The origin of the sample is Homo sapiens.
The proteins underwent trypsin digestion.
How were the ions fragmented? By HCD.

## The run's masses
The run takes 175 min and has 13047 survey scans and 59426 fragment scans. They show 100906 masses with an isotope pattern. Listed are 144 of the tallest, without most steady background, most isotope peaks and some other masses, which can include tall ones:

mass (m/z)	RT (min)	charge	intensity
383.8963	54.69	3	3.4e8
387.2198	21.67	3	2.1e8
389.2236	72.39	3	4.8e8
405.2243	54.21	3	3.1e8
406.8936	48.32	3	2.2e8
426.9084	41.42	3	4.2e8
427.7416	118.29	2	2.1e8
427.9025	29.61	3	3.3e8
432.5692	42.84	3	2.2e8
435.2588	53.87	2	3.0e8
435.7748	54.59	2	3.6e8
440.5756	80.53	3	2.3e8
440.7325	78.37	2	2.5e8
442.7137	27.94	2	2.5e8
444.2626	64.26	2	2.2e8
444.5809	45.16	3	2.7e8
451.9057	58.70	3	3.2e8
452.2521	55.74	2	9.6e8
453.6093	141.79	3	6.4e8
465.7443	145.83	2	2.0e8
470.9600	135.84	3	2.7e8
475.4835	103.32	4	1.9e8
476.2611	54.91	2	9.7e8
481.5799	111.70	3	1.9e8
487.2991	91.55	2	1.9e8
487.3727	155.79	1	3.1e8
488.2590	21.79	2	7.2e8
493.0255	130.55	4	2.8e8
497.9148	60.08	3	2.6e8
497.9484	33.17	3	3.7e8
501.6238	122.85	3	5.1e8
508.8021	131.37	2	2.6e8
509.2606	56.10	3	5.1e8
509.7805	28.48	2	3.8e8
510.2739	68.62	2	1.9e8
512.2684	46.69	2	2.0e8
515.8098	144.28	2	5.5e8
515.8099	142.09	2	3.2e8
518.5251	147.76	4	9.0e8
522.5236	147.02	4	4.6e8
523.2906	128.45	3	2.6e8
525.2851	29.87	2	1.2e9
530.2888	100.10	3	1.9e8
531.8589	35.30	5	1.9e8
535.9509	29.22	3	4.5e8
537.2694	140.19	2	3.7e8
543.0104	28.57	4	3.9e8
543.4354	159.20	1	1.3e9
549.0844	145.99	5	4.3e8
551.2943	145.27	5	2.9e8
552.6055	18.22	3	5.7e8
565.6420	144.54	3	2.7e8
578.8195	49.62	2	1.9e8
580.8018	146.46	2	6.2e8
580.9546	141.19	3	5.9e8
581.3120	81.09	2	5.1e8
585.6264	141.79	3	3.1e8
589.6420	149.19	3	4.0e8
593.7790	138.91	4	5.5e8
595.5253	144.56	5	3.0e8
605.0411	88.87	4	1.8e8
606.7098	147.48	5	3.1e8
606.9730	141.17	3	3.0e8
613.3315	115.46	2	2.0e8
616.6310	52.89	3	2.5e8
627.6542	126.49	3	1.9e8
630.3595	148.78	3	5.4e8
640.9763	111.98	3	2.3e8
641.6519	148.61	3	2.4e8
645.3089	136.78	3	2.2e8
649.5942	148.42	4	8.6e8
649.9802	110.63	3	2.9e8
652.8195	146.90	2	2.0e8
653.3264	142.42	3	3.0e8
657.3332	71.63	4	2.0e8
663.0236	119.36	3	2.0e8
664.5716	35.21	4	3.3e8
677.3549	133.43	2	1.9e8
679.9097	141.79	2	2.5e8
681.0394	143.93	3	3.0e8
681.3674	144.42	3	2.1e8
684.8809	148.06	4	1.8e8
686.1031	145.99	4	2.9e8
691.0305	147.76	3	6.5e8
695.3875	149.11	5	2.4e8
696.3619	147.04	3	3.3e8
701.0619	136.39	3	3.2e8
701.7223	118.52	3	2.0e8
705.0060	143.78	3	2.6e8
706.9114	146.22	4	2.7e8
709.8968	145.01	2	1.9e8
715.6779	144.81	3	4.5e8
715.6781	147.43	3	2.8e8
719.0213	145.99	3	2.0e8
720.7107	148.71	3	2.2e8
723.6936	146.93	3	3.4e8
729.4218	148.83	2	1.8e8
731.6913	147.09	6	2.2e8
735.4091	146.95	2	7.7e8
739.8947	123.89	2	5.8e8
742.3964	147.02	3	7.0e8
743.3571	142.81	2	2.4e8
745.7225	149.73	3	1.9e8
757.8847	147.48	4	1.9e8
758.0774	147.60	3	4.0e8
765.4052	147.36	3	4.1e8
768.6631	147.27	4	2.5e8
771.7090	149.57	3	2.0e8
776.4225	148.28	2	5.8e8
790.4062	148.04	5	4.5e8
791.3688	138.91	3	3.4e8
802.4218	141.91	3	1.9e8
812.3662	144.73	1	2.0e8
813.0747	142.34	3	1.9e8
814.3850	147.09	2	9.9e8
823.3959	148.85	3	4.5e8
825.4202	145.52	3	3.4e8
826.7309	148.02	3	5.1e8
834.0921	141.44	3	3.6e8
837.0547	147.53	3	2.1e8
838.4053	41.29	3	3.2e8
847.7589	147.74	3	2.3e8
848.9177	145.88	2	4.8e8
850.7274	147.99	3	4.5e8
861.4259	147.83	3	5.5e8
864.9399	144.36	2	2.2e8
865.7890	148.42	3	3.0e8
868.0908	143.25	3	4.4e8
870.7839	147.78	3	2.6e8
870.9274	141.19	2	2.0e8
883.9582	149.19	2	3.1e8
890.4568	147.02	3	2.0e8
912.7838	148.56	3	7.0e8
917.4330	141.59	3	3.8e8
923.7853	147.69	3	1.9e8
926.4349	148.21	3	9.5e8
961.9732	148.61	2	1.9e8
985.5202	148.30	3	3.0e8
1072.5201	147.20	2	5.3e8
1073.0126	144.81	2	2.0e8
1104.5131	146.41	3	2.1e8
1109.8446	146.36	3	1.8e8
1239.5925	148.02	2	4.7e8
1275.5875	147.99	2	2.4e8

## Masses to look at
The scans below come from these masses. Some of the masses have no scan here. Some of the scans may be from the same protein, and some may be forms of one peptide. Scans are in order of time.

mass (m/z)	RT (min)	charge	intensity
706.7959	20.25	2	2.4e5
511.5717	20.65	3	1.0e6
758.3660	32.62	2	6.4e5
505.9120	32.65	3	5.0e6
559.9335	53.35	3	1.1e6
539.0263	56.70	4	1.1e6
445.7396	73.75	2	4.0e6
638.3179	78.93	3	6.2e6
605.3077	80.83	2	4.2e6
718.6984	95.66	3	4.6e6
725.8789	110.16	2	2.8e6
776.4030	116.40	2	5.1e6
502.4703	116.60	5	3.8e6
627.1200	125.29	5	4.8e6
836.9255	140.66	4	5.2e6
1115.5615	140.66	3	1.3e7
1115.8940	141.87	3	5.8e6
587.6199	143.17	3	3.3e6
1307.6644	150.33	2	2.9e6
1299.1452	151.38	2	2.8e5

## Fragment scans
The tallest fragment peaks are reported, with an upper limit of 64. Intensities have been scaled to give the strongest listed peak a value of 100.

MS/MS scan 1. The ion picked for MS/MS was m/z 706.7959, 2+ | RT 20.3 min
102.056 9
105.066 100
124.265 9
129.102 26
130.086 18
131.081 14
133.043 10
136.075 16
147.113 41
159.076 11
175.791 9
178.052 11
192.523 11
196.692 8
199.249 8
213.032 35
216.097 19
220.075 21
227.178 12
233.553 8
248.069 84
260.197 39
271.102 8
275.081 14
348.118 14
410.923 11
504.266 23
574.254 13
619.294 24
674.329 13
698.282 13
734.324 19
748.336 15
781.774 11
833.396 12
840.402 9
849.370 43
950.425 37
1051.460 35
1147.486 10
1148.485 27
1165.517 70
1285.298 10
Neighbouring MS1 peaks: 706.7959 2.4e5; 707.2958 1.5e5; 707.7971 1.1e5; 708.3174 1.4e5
Candidate sequences:
1. SC(cam)NTTTEDEDLK (99%)
From: Calcium/calmodulin-dependent protein kinase type II subunit gamma (CAMK2G, Q13555)
Labelled peaks: Imm-E at 102.056; y1-H2O at 129.102; y1-NH3 at 130.086; Imm-C(cam) at 133.043; y1 at 147.113; internal-NT at 216.097; a2 at 220.075; b2 at 248.069; y2 at 260.197; internal-C(cam)N at 275.081; y4 at 504.266; y10-H2O(2+) at 574.254; y5 at 619.294; precursor-NH3(2+) at 698.282; y6 at 748.336; y7 at 849.370; y8 at 950.425; y10-NH3 at 1148.485; y10 at 1165.517

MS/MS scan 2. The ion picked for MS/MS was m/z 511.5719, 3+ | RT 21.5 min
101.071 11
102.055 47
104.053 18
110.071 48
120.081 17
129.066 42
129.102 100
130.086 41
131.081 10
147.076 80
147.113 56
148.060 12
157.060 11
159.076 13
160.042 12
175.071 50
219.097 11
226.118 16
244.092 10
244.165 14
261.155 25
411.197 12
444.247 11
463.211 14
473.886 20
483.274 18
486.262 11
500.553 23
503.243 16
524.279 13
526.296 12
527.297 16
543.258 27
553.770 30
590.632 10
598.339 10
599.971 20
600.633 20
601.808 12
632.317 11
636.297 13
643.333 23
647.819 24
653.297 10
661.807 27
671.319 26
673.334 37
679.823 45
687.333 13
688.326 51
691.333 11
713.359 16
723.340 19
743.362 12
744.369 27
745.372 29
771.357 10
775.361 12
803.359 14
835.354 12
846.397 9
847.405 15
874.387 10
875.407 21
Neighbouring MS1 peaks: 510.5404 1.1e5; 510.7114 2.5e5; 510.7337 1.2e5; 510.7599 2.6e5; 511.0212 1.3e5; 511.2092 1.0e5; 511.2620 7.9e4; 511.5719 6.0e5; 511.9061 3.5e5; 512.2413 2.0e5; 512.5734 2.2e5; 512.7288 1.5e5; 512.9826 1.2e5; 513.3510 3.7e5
Candidate sequences:
1. SSSSVHLM(ox)PQSN(deam)NK (85%)
2. SSSSVHLM(ox)PQSNN(deam)K (10%)
From: Calcium/calmodulin-dependent protein kinase type II subunit gamma (CAMK2G, Q13555)
Labelled peaks (best match): Imm-Q at 101.071; Imm-M at 104.053; Imm-H at 110.071; y1-H2O at 129.102; y1-NH3 at 130.086; y2(2+) at 131.081; a2 at 147.076; y1 at 147.113; b2-H2O at 157.060; b2 at 175.071; b3-H2O at 244.092; y2 at 261.155; internal-SSVH at 411.197; y4 at 463.211; y9(2+) at 543.258; y11(2+) at 636.297; y12-CH4SO(2+) at 647.819; y12-NH3(2+) at 671.319; y12(2+) at 679.823; y6 at 688.326; y13-CH4SO(2+) at 691.333; y13(2+) at 723.340; y7-CH4SO at 771.357; y7 at 835.354

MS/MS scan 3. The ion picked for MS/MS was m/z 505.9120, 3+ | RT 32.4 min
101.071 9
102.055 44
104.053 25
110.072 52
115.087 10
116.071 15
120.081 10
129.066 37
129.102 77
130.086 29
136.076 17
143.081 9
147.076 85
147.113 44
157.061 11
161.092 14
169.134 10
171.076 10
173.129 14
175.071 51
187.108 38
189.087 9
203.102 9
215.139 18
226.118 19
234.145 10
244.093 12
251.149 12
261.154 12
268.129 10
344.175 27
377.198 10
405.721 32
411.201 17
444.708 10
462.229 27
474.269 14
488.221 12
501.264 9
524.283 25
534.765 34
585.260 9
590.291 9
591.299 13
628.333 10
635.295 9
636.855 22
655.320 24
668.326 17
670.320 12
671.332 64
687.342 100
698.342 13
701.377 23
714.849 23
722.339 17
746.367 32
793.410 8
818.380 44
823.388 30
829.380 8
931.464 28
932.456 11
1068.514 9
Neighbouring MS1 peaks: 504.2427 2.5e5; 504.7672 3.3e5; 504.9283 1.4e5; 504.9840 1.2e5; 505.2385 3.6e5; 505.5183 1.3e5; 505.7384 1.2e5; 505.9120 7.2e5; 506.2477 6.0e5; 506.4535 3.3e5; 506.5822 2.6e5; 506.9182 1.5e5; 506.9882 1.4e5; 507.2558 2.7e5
Against scan 2, the neutral mass is about 16.98 Da lighter. Recurring here: scan 2's b2, y1 and y2. Moved by the same mass, divided by the ion's charge: that scan's y7 to 818.380, y9(2+) to 534.765, y12(2+) to 671.332, y13(2+) to 714.849.
Candidate sequences:
1. SSSSVHLMPQSNNK (99%)
From: Calcium/calmodulin-dependent protein kinase type II subunit gamma (CAMK2G, Q13555)
Labelled peaks: Imm-Q at 101.071; Imm-M at 104.053; Imm-H at 110.072; y1-H2O at 129.102; y1-NH3 at 130.086; a2 at 147.076; y1 at 147.113; b2-H2O at 157.061; b2 at 175.071; internal-SV at 187.108; internal-PQ at 226.118; b3-H2O at 244.093; internal-HL at 251.149; y2 at 261.154; y6(2+) at 344.175; internal-SSVH at 411.201; y4 at 462.229; y9(2+) at 534.765; b6 at 585.260; y5 at 590.291; y6-NH3 at 670.320; y12(2+) at 671.332; y6 at 687.342; b7 at 698.342; y13(2+) at 714.849; y7 at 818.380; b8 at 829.380; y8 at 931.464; y9 at 1068.514

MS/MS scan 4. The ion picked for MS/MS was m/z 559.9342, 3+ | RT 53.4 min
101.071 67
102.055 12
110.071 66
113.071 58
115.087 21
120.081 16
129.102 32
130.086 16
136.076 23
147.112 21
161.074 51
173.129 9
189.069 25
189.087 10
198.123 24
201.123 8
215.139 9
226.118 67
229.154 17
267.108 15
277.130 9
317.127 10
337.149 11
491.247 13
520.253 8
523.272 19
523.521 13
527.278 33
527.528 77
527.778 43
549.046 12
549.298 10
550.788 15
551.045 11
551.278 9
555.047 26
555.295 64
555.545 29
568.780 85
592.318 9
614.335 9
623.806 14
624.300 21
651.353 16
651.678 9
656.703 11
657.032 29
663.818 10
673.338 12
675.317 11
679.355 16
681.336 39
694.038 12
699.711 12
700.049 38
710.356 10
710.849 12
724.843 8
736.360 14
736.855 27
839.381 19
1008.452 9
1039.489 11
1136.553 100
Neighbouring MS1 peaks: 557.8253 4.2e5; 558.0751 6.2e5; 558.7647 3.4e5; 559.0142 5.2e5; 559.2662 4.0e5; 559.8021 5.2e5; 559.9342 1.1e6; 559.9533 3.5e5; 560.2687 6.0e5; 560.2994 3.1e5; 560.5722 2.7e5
Candidate sequences:
1. GMQPQPSLC(cam)SSAMRK (99%)
From: Calcium/calmodulin-dependent protein kinase type II subunit gamma (CAMK2G, Q13555)
Labelled peaks: Imm-Q at 101.071; y1-H2O at 129.102; y1-NH3 at 130.086; y1 at 147.112; a2 at 161.074; b2 at 189.069; b3 at 317.127; y9(2+) at 520.253; y10(2+) at 568.780; y5 at 592.318; y11-H2O(2+) at 623.806; y11-NH3(2+) at 624.300; y6 at 679.355; y12(2+) at 681.336; y13-H2O(2+) at 736.360; y13-NH3(2+) at 736.855; y7 at 839.381; y10 at 1136.553

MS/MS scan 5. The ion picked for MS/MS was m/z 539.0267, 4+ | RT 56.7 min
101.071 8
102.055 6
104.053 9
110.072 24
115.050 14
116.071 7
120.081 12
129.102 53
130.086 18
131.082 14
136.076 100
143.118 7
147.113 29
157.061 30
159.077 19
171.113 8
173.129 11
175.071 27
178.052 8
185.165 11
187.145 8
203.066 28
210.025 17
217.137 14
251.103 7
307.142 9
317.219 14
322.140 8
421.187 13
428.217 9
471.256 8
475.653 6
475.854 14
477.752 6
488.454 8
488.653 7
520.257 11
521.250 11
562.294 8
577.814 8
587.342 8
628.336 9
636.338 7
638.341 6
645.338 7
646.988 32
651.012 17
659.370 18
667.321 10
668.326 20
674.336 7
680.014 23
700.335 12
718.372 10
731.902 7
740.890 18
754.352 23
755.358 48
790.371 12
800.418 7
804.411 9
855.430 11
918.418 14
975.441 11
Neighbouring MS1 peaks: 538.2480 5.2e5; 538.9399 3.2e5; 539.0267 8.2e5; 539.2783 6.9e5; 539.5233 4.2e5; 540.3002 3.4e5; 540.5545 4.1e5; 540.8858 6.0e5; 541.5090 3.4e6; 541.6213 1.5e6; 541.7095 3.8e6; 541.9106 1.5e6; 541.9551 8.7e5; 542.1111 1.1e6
Candidate sequences:
1. SDGGVKEPQTTVVHNATDGIK (90%)
From: a variant or close relative of Calcium/calmodulin-dependent protein kinase type II subunit gamma (CAMK2G, Q13555)
Labelled peaks: Imm-Q at 101.071; Imm-E at 102.055; Imm-H at 110.072; y1-H2O at 129.102; y1-NH3 at 130.086; y1 at 147.113; a2 at 175.071; b2 at 203.066; y3 at 317.219; y8(2+) at 428.217; y9(2+) at 477.752; y11(2+) at 577.814; y12(2+) at 628.336; y19(3+) at 651.012; y7 at 718.372; y14(2+) at 740.890; y8 at 855.430
Likely also present: TGYSFVNC(cam)K, 2+, precursor 538.25. Ions: b2 at 159.077; y2 at 307.142; b3 at 322.140; y3 at 421.187; y4 at 520.257; y5 at 667.321; y6 at 754.352

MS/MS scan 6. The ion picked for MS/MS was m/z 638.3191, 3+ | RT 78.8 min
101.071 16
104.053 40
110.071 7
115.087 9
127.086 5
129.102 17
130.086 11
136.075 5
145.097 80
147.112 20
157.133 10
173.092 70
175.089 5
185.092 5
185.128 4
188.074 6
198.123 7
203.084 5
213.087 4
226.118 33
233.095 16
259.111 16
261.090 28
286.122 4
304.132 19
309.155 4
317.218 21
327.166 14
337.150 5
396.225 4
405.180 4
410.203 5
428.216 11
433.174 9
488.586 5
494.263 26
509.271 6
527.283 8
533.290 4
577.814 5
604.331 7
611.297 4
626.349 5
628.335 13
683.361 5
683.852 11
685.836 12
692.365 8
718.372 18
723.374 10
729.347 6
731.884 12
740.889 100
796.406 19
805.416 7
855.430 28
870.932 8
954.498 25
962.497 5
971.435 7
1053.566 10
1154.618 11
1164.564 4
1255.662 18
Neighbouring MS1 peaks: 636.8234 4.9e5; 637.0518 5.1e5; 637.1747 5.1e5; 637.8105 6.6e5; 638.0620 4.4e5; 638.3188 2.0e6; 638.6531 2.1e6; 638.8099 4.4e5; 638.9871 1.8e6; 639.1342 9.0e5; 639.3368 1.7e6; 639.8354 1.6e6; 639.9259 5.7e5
Candidate sequences:
1. TAMEPQTTVVHNATDGIK (99%)
From: Calcium/calmodulin-dependent protein kinase type II subunit gamma (CAMK2G, Q13555)
Labelled peaks: Imm-Q at 101.071; Imm-M at 104.053; Imm-H at 110.071; y1-H2O at 129.102; y1-NH3 at 130.086; a2 at 145.097; y1 at 147.112; b2 at 173.092; internal-AM-CO at 175.089; internal-PQ-CO at 198.123; internal-AM at 203.084; internal-PQ at 226.118; internal-ME-CO at 233.095; internal-ME at 261.090; b3-H2O at 286.122; b3 at 304.132; internal-PQT-H2O at 309.155; y3 at 317.218; internal-PQT at 327.166; a4 at 405.180; y8(2+) at 428.216; b4 at 433.174; y10(2+) at 527.283; y5 at 533.290; y11(2+) at 577.814; y6 at 604.331; internal-PQTTVV at 626.349; y12(2+) at 628.335; y13-H2O(2+) at 683.361; y13-NH3(2+) at 683.852; y13(2+) at 692.365; y7 at 718.372; y14-H2O(2+) at 731.884; y14(2+) at 740.889; y15-H2O(2+) at 796.406; y15(2+) at 805.416; y8 at 855.430; y16(2+) at 870.932; y9 at 954.498; y10 at 1053.566; y11 at 1154.618; y12 at 1255.662

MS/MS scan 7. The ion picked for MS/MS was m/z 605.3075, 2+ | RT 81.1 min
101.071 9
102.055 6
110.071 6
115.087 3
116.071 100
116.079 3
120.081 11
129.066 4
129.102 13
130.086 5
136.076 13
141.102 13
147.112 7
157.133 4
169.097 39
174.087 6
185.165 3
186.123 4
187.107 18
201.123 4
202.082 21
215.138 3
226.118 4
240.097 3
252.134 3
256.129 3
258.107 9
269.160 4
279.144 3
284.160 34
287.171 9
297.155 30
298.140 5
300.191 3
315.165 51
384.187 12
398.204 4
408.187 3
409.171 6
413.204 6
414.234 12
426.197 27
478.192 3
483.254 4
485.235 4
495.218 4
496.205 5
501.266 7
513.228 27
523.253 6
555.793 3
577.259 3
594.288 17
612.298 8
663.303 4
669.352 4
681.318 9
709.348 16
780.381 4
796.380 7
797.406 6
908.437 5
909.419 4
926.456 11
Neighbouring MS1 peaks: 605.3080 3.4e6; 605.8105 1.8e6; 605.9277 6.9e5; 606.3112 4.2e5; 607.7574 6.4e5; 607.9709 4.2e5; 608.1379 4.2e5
Candidate sequences:
1. NSLVSPAQEPAP (99%)
From: Calcium/calmodulin-dependent protein kinase type II subunit gamma (CAMK2G, Q13555)
Labelled peaks: Imm-Q at 101.071; Imm-E at 102.055; y1 at 116.071; y2-H2O at 169.097; a2 at 174.087; y2 at 187.107; internal-SL at 201.123; b2 at 202.082; internal-QE-H2O at 240.097; internal-SPA at 256.129; internal-QE at 258.107; y3 at 284.160; a3 at 287.171; b3-H2O at 297.155; b3-NH3 at 298.140; internal-SLV at 300.191; b3 at 315.165; internal-SPAQ at 384.187; y4 at 413.204; b4 at 414.234; internal-PAQE at 426.197; b5-H2O at 483.254; b5 at 501.266; y5-H2O at 523.253; y6-H2O at 594.288; y6 at 612.298; b7 at 669.352; y7 at 709.348; b8-NH3 at 780.381; y8 at 796.380; b8 at 797.406; b9-H2O at 908.437; b9 at 926.456

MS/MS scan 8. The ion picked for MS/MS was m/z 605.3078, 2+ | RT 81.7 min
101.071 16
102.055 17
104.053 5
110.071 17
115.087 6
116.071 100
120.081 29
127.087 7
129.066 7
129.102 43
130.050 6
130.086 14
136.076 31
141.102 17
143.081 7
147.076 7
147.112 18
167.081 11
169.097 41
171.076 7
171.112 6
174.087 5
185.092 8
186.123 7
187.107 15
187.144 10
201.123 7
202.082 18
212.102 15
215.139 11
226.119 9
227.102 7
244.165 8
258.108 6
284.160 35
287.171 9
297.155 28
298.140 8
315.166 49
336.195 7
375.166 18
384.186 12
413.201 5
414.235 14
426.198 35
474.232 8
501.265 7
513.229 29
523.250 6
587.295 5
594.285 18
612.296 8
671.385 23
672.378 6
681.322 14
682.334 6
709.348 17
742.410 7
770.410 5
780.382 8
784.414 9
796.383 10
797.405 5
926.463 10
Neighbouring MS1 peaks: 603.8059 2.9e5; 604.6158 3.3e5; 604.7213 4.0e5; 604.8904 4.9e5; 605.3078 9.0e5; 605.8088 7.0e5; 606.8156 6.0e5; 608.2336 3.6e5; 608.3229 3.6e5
The same precursor as scan 7. Shared peaks include that scan's b9, y1, y2, y3, y4, y6, y7 and y8.
Candidate sequences:
1. NSLVSPAQEPAP (99%)
From: Calcium/calmodulin-dependent protein kinase type II subunit gamma (CAMK2G, Q13555)
Labelled peaks: Imm-Q at 101.071; Imm-E at 102.055; y1 at 116.071; y2-H2O at 169.097; a2 at 174.087; y2 at 187.107; b2 at 202.082; y3 at 284.160; a3 at 287.171; b3-H2O at 297.155; b3-NH3 at 298.140; b3 at 315.166; internal-SPAQ at 384.186; y4 at 413.201; b4 at 414.235; internal-PAQE at 426.198; b5 at 501.265; y5-H2O at 523.250; y6-H2O at 594.285; y6 at 612.296; y7 at 709.348; b8-NH3 at 780.382; y8 at 796.383; b8 at 797.405; b9 at 926.463

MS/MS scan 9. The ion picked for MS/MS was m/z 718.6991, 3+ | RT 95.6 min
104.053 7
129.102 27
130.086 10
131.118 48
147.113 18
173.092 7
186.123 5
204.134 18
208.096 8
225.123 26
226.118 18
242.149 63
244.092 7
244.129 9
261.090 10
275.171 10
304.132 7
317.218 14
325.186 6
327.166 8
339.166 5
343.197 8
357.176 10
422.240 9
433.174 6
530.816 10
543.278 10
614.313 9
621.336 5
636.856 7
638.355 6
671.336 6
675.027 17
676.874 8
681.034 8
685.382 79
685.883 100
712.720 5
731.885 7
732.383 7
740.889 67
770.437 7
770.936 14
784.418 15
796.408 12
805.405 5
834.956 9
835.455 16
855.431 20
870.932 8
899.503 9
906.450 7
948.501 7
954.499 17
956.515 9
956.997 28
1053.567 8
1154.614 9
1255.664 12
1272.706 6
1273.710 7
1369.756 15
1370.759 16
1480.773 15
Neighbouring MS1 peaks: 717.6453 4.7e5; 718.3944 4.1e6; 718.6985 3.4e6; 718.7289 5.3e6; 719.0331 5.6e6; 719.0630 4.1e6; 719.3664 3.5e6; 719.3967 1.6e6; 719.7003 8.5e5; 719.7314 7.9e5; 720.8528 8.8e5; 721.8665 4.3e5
Relative to scan 6, the neutral mass is about 241.14 Da heavier. The peaks in common include that scan's y8, y9, y10, y11, y12, y14(2+), y15(2+) and y16(2+).
Candidate sequences:
1. LQTAMEPQTTVVHNATDGIK (98%)
From: Calcium/calmodulin-dependent protein kinase type II subunit gamma (CAMK2G, Q13555)
Labelled peaks: Imm-M at 104.053; y1-H2O at 129.102; y1-NH3 at 130.086; y1 at 147.113; b2-NH3 at 225.123; b2 at 242.149; internal-TAM at 304.132; y3 at 317.218; b3-H2O at 325.186; internal-PQT at 327.166; b3 at 343.197; internal-TAME at 433.174; y14-H2O(2+) at 731.885; y14-NH3(2+) at 732.383; y14(2+) at 740.889; y15-H2O(2+) at 796.408; y15(2+) at 805.405; y8 at 855.431; y16(2+) at 870.932; y17(2+) at 906.450; y9 at 954.499; y10 at 1053.567; y11 at 1154.614; y12 at 1255.664; y14 at 1480.773

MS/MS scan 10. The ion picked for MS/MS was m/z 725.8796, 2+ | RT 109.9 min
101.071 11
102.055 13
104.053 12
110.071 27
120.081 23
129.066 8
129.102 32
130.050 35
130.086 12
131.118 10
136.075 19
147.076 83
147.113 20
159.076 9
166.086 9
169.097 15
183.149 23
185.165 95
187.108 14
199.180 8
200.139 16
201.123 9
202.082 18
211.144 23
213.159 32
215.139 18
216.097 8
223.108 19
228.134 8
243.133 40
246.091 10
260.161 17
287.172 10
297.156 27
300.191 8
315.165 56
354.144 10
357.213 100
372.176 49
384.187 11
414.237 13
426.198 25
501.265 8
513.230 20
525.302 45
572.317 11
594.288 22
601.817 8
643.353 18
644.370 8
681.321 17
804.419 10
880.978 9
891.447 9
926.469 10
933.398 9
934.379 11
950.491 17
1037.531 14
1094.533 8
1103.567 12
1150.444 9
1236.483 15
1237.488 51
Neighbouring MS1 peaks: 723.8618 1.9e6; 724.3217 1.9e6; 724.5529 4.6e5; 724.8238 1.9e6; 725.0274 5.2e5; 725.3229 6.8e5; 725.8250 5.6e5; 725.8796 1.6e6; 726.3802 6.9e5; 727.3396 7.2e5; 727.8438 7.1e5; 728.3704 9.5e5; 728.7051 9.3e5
Compared with scan 8, this peptide measures about 241.14 Da heavier. Shared peaks include scan 8's b2, b3, b4, b5 and b9. Shifted by that mass: that scan's y1 to 357.213 (y3 here), y3 to 525.302 (y5 here), y7 to 950.491 (y9 here), y8 to 1037.531 (y10 here).
Candidate sequences:
1. NSLVSPAQEPAPLQ (99%)
From: Calcium/calmodulin-dependent protein kinase type II subunit gamma (CAMK2G, Q13555)
Labelled peaks: Imm-Q at 101.071; Imm-E at 102.055; y1-H2O at 129.066; y1-NH3 at 130.050; y1 at 147.076; b2 at 202.082; y2-NH3 at 243.133; y2 at 260.161; a3 at 287.172; b3-H2O at 297.156; internal-SLV at 300.191; b3 at 315.165; y3 at 357.213; internal-SPAQ at 384.187; b4 at 414.237; internal-PAQE at 426.198; b5 at 501.265; y5 at 525.302; internal-PAQEPA at 594.288; b9 at 926.469; y9 at 950.491; y10 at 1037.531; b11 at 1094.533

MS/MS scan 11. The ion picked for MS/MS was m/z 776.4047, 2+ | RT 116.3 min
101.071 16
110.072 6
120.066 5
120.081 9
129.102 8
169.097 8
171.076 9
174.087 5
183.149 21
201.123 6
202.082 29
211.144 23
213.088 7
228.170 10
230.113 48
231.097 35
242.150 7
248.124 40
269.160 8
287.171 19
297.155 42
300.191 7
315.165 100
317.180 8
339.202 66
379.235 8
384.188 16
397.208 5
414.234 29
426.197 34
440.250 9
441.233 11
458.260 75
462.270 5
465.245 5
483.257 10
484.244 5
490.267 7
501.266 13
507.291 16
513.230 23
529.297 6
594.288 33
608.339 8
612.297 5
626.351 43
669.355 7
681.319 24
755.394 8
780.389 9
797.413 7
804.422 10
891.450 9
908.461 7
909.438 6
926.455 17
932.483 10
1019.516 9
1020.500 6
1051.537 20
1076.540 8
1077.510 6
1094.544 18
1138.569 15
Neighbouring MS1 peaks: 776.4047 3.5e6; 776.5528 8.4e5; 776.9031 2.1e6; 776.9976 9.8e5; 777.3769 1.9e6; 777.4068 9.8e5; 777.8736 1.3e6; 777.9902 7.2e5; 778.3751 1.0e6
Relative to scan 10, the neutral mass is about 101.05 Da heavier. The peaks in common include that scan's b2, b3, b4, b5, b9 and b11. Shifted by that mass: that scan's y1 to 248.124 (y2 here), y3 to 458.260 (y4 here), y5 to 626.351 (y6 here), y9 to 1051.537 (y10 here), y10 to 1138.569 (y11 here).
Candidate sequences:
1. NSLVSPAQEPAPLQT (99%)
From: Calcium/calmodulin-dependent protein kinase type II subunit gamma (CAMK2G, Q13555)
Labelled peaks: Imm-Q at 101.071; y1 at 120.066; internal-PA at 169.097; a2 at 174.087; internal-PL-CO at 183.149; internal-SL at 201.123; b2 at 202.082; internal-PL at 211.144; y2-H2O at 230.113; y2-NH3 at 231.097; internal-LQ at 242.150; y2 at 248.124; a3 at 287.171; b3-H2O at 297.155; internal-SLV at 300.191; b3 at 315.165; internal-PLQ at 339.202; internal-PAPL at 379.235; internal-SPAQ at 384.188; b4-NH3 at 397.208; b4 at 414.234; internal-PAQE at 426.197; y4-H2O at 440.250; y4-NH3 at 441.233; y4 at 458.260; b5-H2O at 483.257; b5-NH3 at 484.244; b5 at 501.266; internal-PAPLQ at 507.291; y5 at 529.297; internal-PAQEPA at 594.288; y6-H2O at 608.339; y6 at 626.351; b7 at 669.355; y7 at 755.394; b8-NH3 at 780.389; b8 at 797.413; b9 at 926.455; y10 at 1051.537; b11-H2O at 1076.540; b11-NH3 at 1077.510; b11 at 1094.544; y11 at 1138.569

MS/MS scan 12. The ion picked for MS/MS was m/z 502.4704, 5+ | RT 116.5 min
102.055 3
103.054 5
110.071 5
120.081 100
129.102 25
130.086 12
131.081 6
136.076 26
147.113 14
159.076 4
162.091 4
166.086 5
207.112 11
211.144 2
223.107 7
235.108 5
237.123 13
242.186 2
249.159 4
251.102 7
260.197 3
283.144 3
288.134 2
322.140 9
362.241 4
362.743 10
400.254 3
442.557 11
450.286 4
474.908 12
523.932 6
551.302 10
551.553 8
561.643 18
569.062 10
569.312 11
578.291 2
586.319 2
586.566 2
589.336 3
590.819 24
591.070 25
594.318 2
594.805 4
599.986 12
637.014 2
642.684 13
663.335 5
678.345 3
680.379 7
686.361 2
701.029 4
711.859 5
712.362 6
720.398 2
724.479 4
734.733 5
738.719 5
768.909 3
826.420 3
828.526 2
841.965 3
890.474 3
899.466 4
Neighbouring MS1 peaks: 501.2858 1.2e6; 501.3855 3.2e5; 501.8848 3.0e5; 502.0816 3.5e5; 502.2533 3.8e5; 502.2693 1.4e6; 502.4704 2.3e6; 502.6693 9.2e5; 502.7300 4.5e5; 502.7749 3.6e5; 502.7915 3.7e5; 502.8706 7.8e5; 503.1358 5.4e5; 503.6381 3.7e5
Candidate sequences:
1. FSAYIKN(deam)SRPEANEALERGLLK selected as M+1 (80%)
From: Chloride intracellular channel protein 4 (CLIC4, Q9Y696), if the peptide is right
Labelled peaks: Imm-E at 102.055; Imm-F at 120.081; y1-H2O at 129.102; y1-NH3 at 130.086; internal-SA-CO at 131.081; Imm-Y at 136.076; y1 at 147.113; internal-SA at 159.076; a2 at 207.112; b2 at 235.108; y2-H2O at 242.186; y2 at 260.197; b3-H2O at 288.134; internal-SAY at 322.140; y8(2+) at 450.286; y15(3+) at 561.643; y16(3+) at 599.986; y17(3+) at 642.684; y18(3+) at 680.379; b19(3+) at 712.362; y13(2+) at 720.398; y19(3+) at 734.733; y7 at 828.526; y15(2+) at 841.965; y16-H2O(2+) at 890.474; y16(2+) at 899.466

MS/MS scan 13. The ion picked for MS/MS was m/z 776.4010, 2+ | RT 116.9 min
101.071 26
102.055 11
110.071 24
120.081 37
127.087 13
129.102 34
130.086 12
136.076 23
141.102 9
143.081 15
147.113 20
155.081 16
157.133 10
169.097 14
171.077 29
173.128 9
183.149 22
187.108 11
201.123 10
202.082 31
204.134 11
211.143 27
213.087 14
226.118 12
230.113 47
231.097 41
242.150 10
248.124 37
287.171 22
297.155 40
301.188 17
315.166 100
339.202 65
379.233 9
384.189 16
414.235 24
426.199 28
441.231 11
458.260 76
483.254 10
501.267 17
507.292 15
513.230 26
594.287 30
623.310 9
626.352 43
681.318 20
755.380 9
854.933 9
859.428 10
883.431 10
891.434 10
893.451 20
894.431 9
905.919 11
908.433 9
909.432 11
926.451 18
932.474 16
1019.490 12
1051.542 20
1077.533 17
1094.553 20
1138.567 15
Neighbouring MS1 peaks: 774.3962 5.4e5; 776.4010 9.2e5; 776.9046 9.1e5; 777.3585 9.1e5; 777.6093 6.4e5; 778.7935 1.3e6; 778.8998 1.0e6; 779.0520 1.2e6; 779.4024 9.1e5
The same precursor as scan 11. Recurring here: that scan's b5, b9, b11, y2, y4, y6, y10 and y11.
Candidate sequences:
1. NSLVSPAQEPAPLQT (99%)
From: Calcium/calmodulin-dependent protein kinase type II subunit gamma (CAMK2G, Q13555)
Labelled peaks: Imm-Q at 101.071; y1-H2O at 102.055; internal-PA-CO at 141.102; internal-PA at 169.097; internal-SL-CO at 173.128; internal-PL-CO at 183.149; internal-VS at 187.108; internal-SL at 201.123; b2 at 202.082; internal-PL at 211.143; y2-H2O at 230.113; y2-NH3 at 231.097; internal-LQ at 242.150; y2 at 248.124; a3 at 287.171; b3-H2O at 297.155; b3 at 315.166; internal-PLQ at 339.202; internal-PAPL at 379.233; internal-SPAQ at 384.189; b4 at 414.235; internal-PAQE at 426.199; y4-NH3 at 441.231; y4 at 458.260; b5-H2O at 483.254; b5 at 501.267; internal-PAPLQ at 507.292; internal-PAQEPA at 594.287; y6 at 626.352; b9-NH3 at 909.432; b9 at 926.451; y10 at 1051.542; b11 at 1094.553; y11 at 1138.567

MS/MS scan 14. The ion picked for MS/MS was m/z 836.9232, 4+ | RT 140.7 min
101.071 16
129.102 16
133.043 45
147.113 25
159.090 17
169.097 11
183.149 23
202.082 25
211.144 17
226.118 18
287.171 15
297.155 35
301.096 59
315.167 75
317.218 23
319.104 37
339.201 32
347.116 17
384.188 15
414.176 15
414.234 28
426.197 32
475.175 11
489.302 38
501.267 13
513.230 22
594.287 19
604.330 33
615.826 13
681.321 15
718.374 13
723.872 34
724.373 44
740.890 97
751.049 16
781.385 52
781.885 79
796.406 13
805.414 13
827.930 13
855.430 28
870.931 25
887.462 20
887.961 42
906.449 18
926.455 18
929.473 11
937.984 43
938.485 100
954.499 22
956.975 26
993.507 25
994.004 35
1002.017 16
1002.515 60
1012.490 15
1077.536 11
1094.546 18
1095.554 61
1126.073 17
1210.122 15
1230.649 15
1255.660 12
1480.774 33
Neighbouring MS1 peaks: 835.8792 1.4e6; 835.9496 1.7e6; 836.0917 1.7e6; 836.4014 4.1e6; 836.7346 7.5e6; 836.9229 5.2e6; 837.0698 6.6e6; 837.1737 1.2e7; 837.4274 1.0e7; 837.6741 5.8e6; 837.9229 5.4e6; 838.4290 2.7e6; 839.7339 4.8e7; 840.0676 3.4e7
Relative to scan 9, this peptide measures about 1190.59 Da heavier. The peaks in common include scan 9's y8, y9, y12, y14, y14(2+), y15(2+), y16(2+) and y17(2+).
Candidate sequences:
1. NSLVSPAQEPAPLQTAMEPQTTVVHNATDGIK (99%)
From: Calcium/calmodulin-dependent protein kinase type II subunit gamma (CAMK2G, Q13555)
Labelled peaks: Imm-Q at 101.071; y1-H2O at 129.102; y1 at 147.113; b2 at 202.082; a3 at 287.171; b3-H2O at 297.155; b3 at 315.167; y3 at 317.218; internal-PLQ at 339.201; internal-SPAQ at 384.188; b4 at 414.234; internal-PAQE at 426.197; b5 at 501.267; internal-PAQEPA at 594.287; y6 at 604.330; y7 at 718.374; y14(2+) at 740.890; y21(3+) at 751.049; y15-H2O(2+) at 796.406; y15(2+) at 805.414; y8 at 855.430; y16(2+) at 870.931; y17(2+) at 906.449; b9 at 926.455; y9 at 954.499; y18(2+) at 956.975; y19-NH3(2+) at 1012.490; y20(2+) at 1077.536; b11 at 1094.546; y21(2+) at 1126.073; y23(2+) at 1210.122; y12 at 1255.660; y14 at 1480.774

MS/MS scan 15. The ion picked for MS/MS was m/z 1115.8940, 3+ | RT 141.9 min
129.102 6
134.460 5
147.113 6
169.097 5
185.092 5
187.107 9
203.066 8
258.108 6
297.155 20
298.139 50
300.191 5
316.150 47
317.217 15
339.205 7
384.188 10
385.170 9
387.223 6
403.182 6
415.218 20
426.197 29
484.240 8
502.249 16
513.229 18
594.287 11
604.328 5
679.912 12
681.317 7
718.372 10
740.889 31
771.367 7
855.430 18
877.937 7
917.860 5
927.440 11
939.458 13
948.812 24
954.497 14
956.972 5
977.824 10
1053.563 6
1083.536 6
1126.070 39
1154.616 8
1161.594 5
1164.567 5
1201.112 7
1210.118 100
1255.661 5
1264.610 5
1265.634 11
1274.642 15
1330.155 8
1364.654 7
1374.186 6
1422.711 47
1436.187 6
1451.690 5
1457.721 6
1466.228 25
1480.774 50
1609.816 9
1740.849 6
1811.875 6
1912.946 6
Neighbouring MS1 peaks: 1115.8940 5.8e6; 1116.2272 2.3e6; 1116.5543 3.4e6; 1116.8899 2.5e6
Compared with scan 14, this peptide measures about 1.00 Da heavier. The peaks in common include that scan's y8, y9, y12, y14, y14(2+), y18(2+), y21(2+) and y23(2+). Shifted by that mass: that scan's b9 to 927.440.
Candidate sequences:
1. N(deam)SLVSPAQEPAPLQTAMEPQTTVVHNATDGIK (98%)
From: Calcium/calmodulin-dependent protein kinase type II subunit gamma (CAMK2G, Q13555)
Labelled peaks: y1-H2O at 129.102; y1 at 147.113; internal-PA at 169.097; internal-SP at 185.092; internal-VS at 187.107; b2 at 203.066; internal-QE at 258.108; internal-PAQ at 297.155; b3-H2O at 298.139; y3-NH3 at 300.191; b3 at 316.150; y3 at 317.217; internal-PLQ at 339.205; internal-SPAQ at 384.188; a4 at 387.223; b4 at 415.218; internal-PAQE at 426.197; b5-H2O at 484.240; b5 at 502.249; internal-PAQEPA at 594.287; y6 at 604.328; y7 at 718.372; y14(2+) at 740.889; y8 at 855.430; b9 at 927.440; y9 at 954.497; y18(2+) at 956.972; y10 at 1053.563; y21(2+) at 1126.070; y11 at 1154.616; y22(2+) at 1161.594; y23-H2O(2+) at 1201.112; y23(2+) at 1210.118; y12 at 1255.661; y24-H2O(2+) at 1265.634; y24(2+) at 1274.642; y25-NH3(2+) at 1330.155; y26(2+) at 1374.186; y27(2+) at 1422.711; b28(2+) at 1457.721; y28(2+) at 1466.228; y14 at 1480.774; y15 at 1609.816; y16 at 1740.849; y18 at 1912.946

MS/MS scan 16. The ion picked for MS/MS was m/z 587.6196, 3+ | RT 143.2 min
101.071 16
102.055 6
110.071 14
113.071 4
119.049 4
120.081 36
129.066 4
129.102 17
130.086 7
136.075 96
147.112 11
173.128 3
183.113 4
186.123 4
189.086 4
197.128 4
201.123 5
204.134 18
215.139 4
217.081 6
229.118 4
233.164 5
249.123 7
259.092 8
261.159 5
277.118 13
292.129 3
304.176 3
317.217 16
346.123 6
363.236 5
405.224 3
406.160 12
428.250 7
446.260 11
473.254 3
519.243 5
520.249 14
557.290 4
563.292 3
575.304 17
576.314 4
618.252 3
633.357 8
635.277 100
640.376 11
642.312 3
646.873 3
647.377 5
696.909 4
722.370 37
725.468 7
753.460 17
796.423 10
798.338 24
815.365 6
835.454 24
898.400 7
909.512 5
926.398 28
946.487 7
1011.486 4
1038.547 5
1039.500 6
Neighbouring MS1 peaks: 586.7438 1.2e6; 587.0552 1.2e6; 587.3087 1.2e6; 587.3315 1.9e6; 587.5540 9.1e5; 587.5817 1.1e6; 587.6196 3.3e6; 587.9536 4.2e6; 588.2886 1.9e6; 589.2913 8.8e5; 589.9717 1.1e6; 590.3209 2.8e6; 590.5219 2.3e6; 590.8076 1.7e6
Candidate sequences:
1. RFTDDYQLFEELGK (99%)
From: Calcium/calmodulin-dependent protein kinase type II subunit gamma (CAMK2G, Q13555)
Labelled peaks: Imm-Q at 101.071; Imm-E at 102.055; Imm-F at 120.081; y1-H2O at 129.102; y1-NH3 at 130.086; Imm-Y at 136.075; y1 at 147.112; y2-H2O at 186.123; internal-TD-CO at 189.086; y2 at 204.134; internal-TD at 217.081; internal-LF-CO at 233.164; internal-FT at 249.123; internal-EE at 259.092; internal-LF at 261.159; internal-FE at 277.118; internal-YQ at 292.129; b2 at 304.176; y3 at 317.217; b3 at 405.224; internal-FEE at 406.160; y4-H2O at 428.250; y4 at 446.260; y8-H2O(2+) at 473.254; internal-LFEE at 519.243; b4 at 520.249; y5-H2O at 557.290; y5 at 575.304; b5-NH3 at 618.252; b5 at 635.277; y6 at 722.370; b6 at 798.338; y7 at 835.454; a7 at 898.400; b7 at 926.398; y8-NH3 at 946.487

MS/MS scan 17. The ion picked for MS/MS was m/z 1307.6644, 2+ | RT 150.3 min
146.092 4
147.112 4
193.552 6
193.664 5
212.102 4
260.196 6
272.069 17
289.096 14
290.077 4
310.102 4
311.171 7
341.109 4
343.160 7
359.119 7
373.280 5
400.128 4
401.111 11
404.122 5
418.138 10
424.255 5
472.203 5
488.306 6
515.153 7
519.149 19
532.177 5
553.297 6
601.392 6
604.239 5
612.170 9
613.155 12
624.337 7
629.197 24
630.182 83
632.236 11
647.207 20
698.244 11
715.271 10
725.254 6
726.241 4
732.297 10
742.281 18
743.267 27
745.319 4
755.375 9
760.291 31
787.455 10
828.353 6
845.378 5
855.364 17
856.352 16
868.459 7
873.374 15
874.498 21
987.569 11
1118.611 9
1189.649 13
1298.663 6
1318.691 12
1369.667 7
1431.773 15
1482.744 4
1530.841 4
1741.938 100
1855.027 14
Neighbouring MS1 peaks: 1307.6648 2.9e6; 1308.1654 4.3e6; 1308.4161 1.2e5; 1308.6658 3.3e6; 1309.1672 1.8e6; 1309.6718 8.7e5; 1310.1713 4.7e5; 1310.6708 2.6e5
Candidate sequences:
1. QC(cam)ENDIIPNVLEAMISGELDILK (90%)
From: Mitochondrial import inner membrane translocase subunit TIM44 (TIMM44, O43615)
Labelled peaks: y1 at 147.112; internal-PN at 212.102; y2 at 260.196; b2-NH3 at 272.069; b2 at 289.096; internal-C(cam)E at 290.077; internal-PNV at 311.171; internal-END-H2O at 341.109; internal-NDI at 343.160; internal-END at 359.119; y3 at 373.280; b3-H2O at 400.128; b3-NH3 at 401.111; internal-C(cam)EN at 404.122; b3 at 418.138; internal-IPNV at 424.255; internal-ENDI at 472.203; y4 at 488.306; b4-NH3 at 515.153; internal-C(cam)END at 519.149; b4 at 532.177; internal-PNVLE at 553.297; y5 at 601.392; internal-PNVLEA at 624.337; b5-H2O at 629.197; b5-NH3 at 630.182; b5 at 647.207; a6 at 732.297; b6-H2O at 742.281; b6-NH3 at 743.267; b6 at 760.291; y7 at 787.455; a7 at 845.378; b7-H2O at 855.364; b7-NH3 at 856.352; b7 at 873.374; y9 at 987.569; y10 at 1118.611; y11 at 1189.649; y12 at 1318.691; y13 at 1431.773; y14 at 1530.841; y16 at 1741.938; y17 at 1855.027

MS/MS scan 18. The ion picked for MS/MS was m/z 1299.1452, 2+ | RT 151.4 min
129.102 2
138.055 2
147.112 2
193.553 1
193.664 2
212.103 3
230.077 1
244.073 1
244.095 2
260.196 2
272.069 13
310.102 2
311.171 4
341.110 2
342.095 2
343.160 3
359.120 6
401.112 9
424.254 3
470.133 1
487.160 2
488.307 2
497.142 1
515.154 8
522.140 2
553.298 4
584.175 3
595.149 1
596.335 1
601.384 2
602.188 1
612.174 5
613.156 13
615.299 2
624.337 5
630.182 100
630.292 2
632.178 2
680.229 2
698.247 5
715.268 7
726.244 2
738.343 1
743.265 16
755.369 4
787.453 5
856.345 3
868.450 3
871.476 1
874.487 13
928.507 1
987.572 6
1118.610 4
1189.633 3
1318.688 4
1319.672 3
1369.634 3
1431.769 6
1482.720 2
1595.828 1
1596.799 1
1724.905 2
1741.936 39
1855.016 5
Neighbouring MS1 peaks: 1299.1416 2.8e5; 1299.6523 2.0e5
Compared with scan 17, this peptide measures about 17.04 Da lighter. Recurring here: that scan's y5, y7, y9, y10, y12, y13, y16 and y17. Moved by the same mass: scan 17's b5 to 630.182, b6 to 743.265, b7 to 856.345.
Candidate sequences:
1. (pyro)-QC(cam)ENDIIPNVLEAMISGELDILK (99%)
From: Mitochondrial import inner membrane translocase subunit TIM44 (TIMM44, O43615)
Labelled peaks: y1-H2O at 129.102; y1 at 147.112; internal-PN at 212.103; internal-ND at 230.077; a2 at 244.073; y2 at 260.196; b2 at 272.069; internal-PNV at 311.171; internal-END-H2O at 341.110; internal-NDI at 343.160; internal-END at 359.120; b3 at 401.112; internal-IPNV at 424.254; a4 at 487.160; y4 at 488.307; b4-H2O at 497.142; b4 at 515.154; internal-PNVLE at 553.298; y5 at 601.384; a5 at 602.188; b5-H2O at 612.174; b5-NH3 at 613.156; internal-PNVLEA at 624.337; b5 at 630.182; a6 at 715.268; b6-NH3 at 726.244; b6 at 743.265; y7 at 787.453; b7 at 856.345; y16(2+) at 871.476; y8 at 874.487; y9 at 987.572; y10 at 1118.610; y12 at 1318.688; y13 at 1431.769; y16-NH3 at 1724.905; y16 at 1741.936; y17 at 1855.016

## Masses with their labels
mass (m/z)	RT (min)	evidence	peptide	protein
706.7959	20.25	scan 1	SC(cam)NTTTEDEDLK	CAMK2G
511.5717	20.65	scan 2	SSSSVHLM(ox)PQSN(deam)NK (site uncertain)	CAMK2G
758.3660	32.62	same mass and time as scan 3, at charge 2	SSSSVHLMPQSNNK	CAMK2G
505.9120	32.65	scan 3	SSSSVHLMPQSNNK	CAMK2G
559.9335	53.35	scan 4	GMQPQPSLC(cam)SSAMRK	CAMK2G
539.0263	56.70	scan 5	SDGGVKEPQTTVVHNATDGIK	a variant or close relative of CAMK2G
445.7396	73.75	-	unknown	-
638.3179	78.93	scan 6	TAMEPQTTVVHNATDGIK	CAMK2G
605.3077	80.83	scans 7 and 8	NSLVSPAQEPAP	CAMK2G
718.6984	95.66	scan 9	LQTAMEPQTTVVHNATDGIK	CAMK2G
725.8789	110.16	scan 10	NSLVSPAQEPAPLQ	CAMK2G
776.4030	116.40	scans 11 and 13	NSLVSPAQEPAPLQT	CAMK2G
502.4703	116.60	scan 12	FSAYIKN(deam)SRPEANEALERGLLK selected as M+1 (uncertain)	CLIC4, if the peptide is right
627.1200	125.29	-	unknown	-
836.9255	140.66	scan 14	NSLVSPAQEPAPLQTAMEPQTTVVHNATDGIK	CAMK2G
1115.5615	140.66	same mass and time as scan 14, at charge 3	NSLVSPAQEPAPLQTAMEPQTTVVHNATDGIK	CAMK2G
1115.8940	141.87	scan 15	N(deam)SLVSPAQEPAPLQTAMEPQTTVVHNATDGIK	CAMK2G
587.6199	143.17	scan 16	RFTDDYQLFEELGK	CAMK2G
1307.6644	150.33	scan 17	QC(cam)ENDIIPNVLEAMISGELDILK	TIMM44
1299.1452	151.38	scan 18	(pyro)-QC(cam)ENDIIPNVLEAMISGELDILK	TIMM44

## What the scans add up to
- Scans 1, 2, 3, 4, 5, 6, 7, 8, 9, 10, 11, 13, 14, 15 and 16: 11 peptides of Calcium/calmodulin-dependent protein kinase type II subunit gamma (CAMK2G, Q13555) or of its close relatives.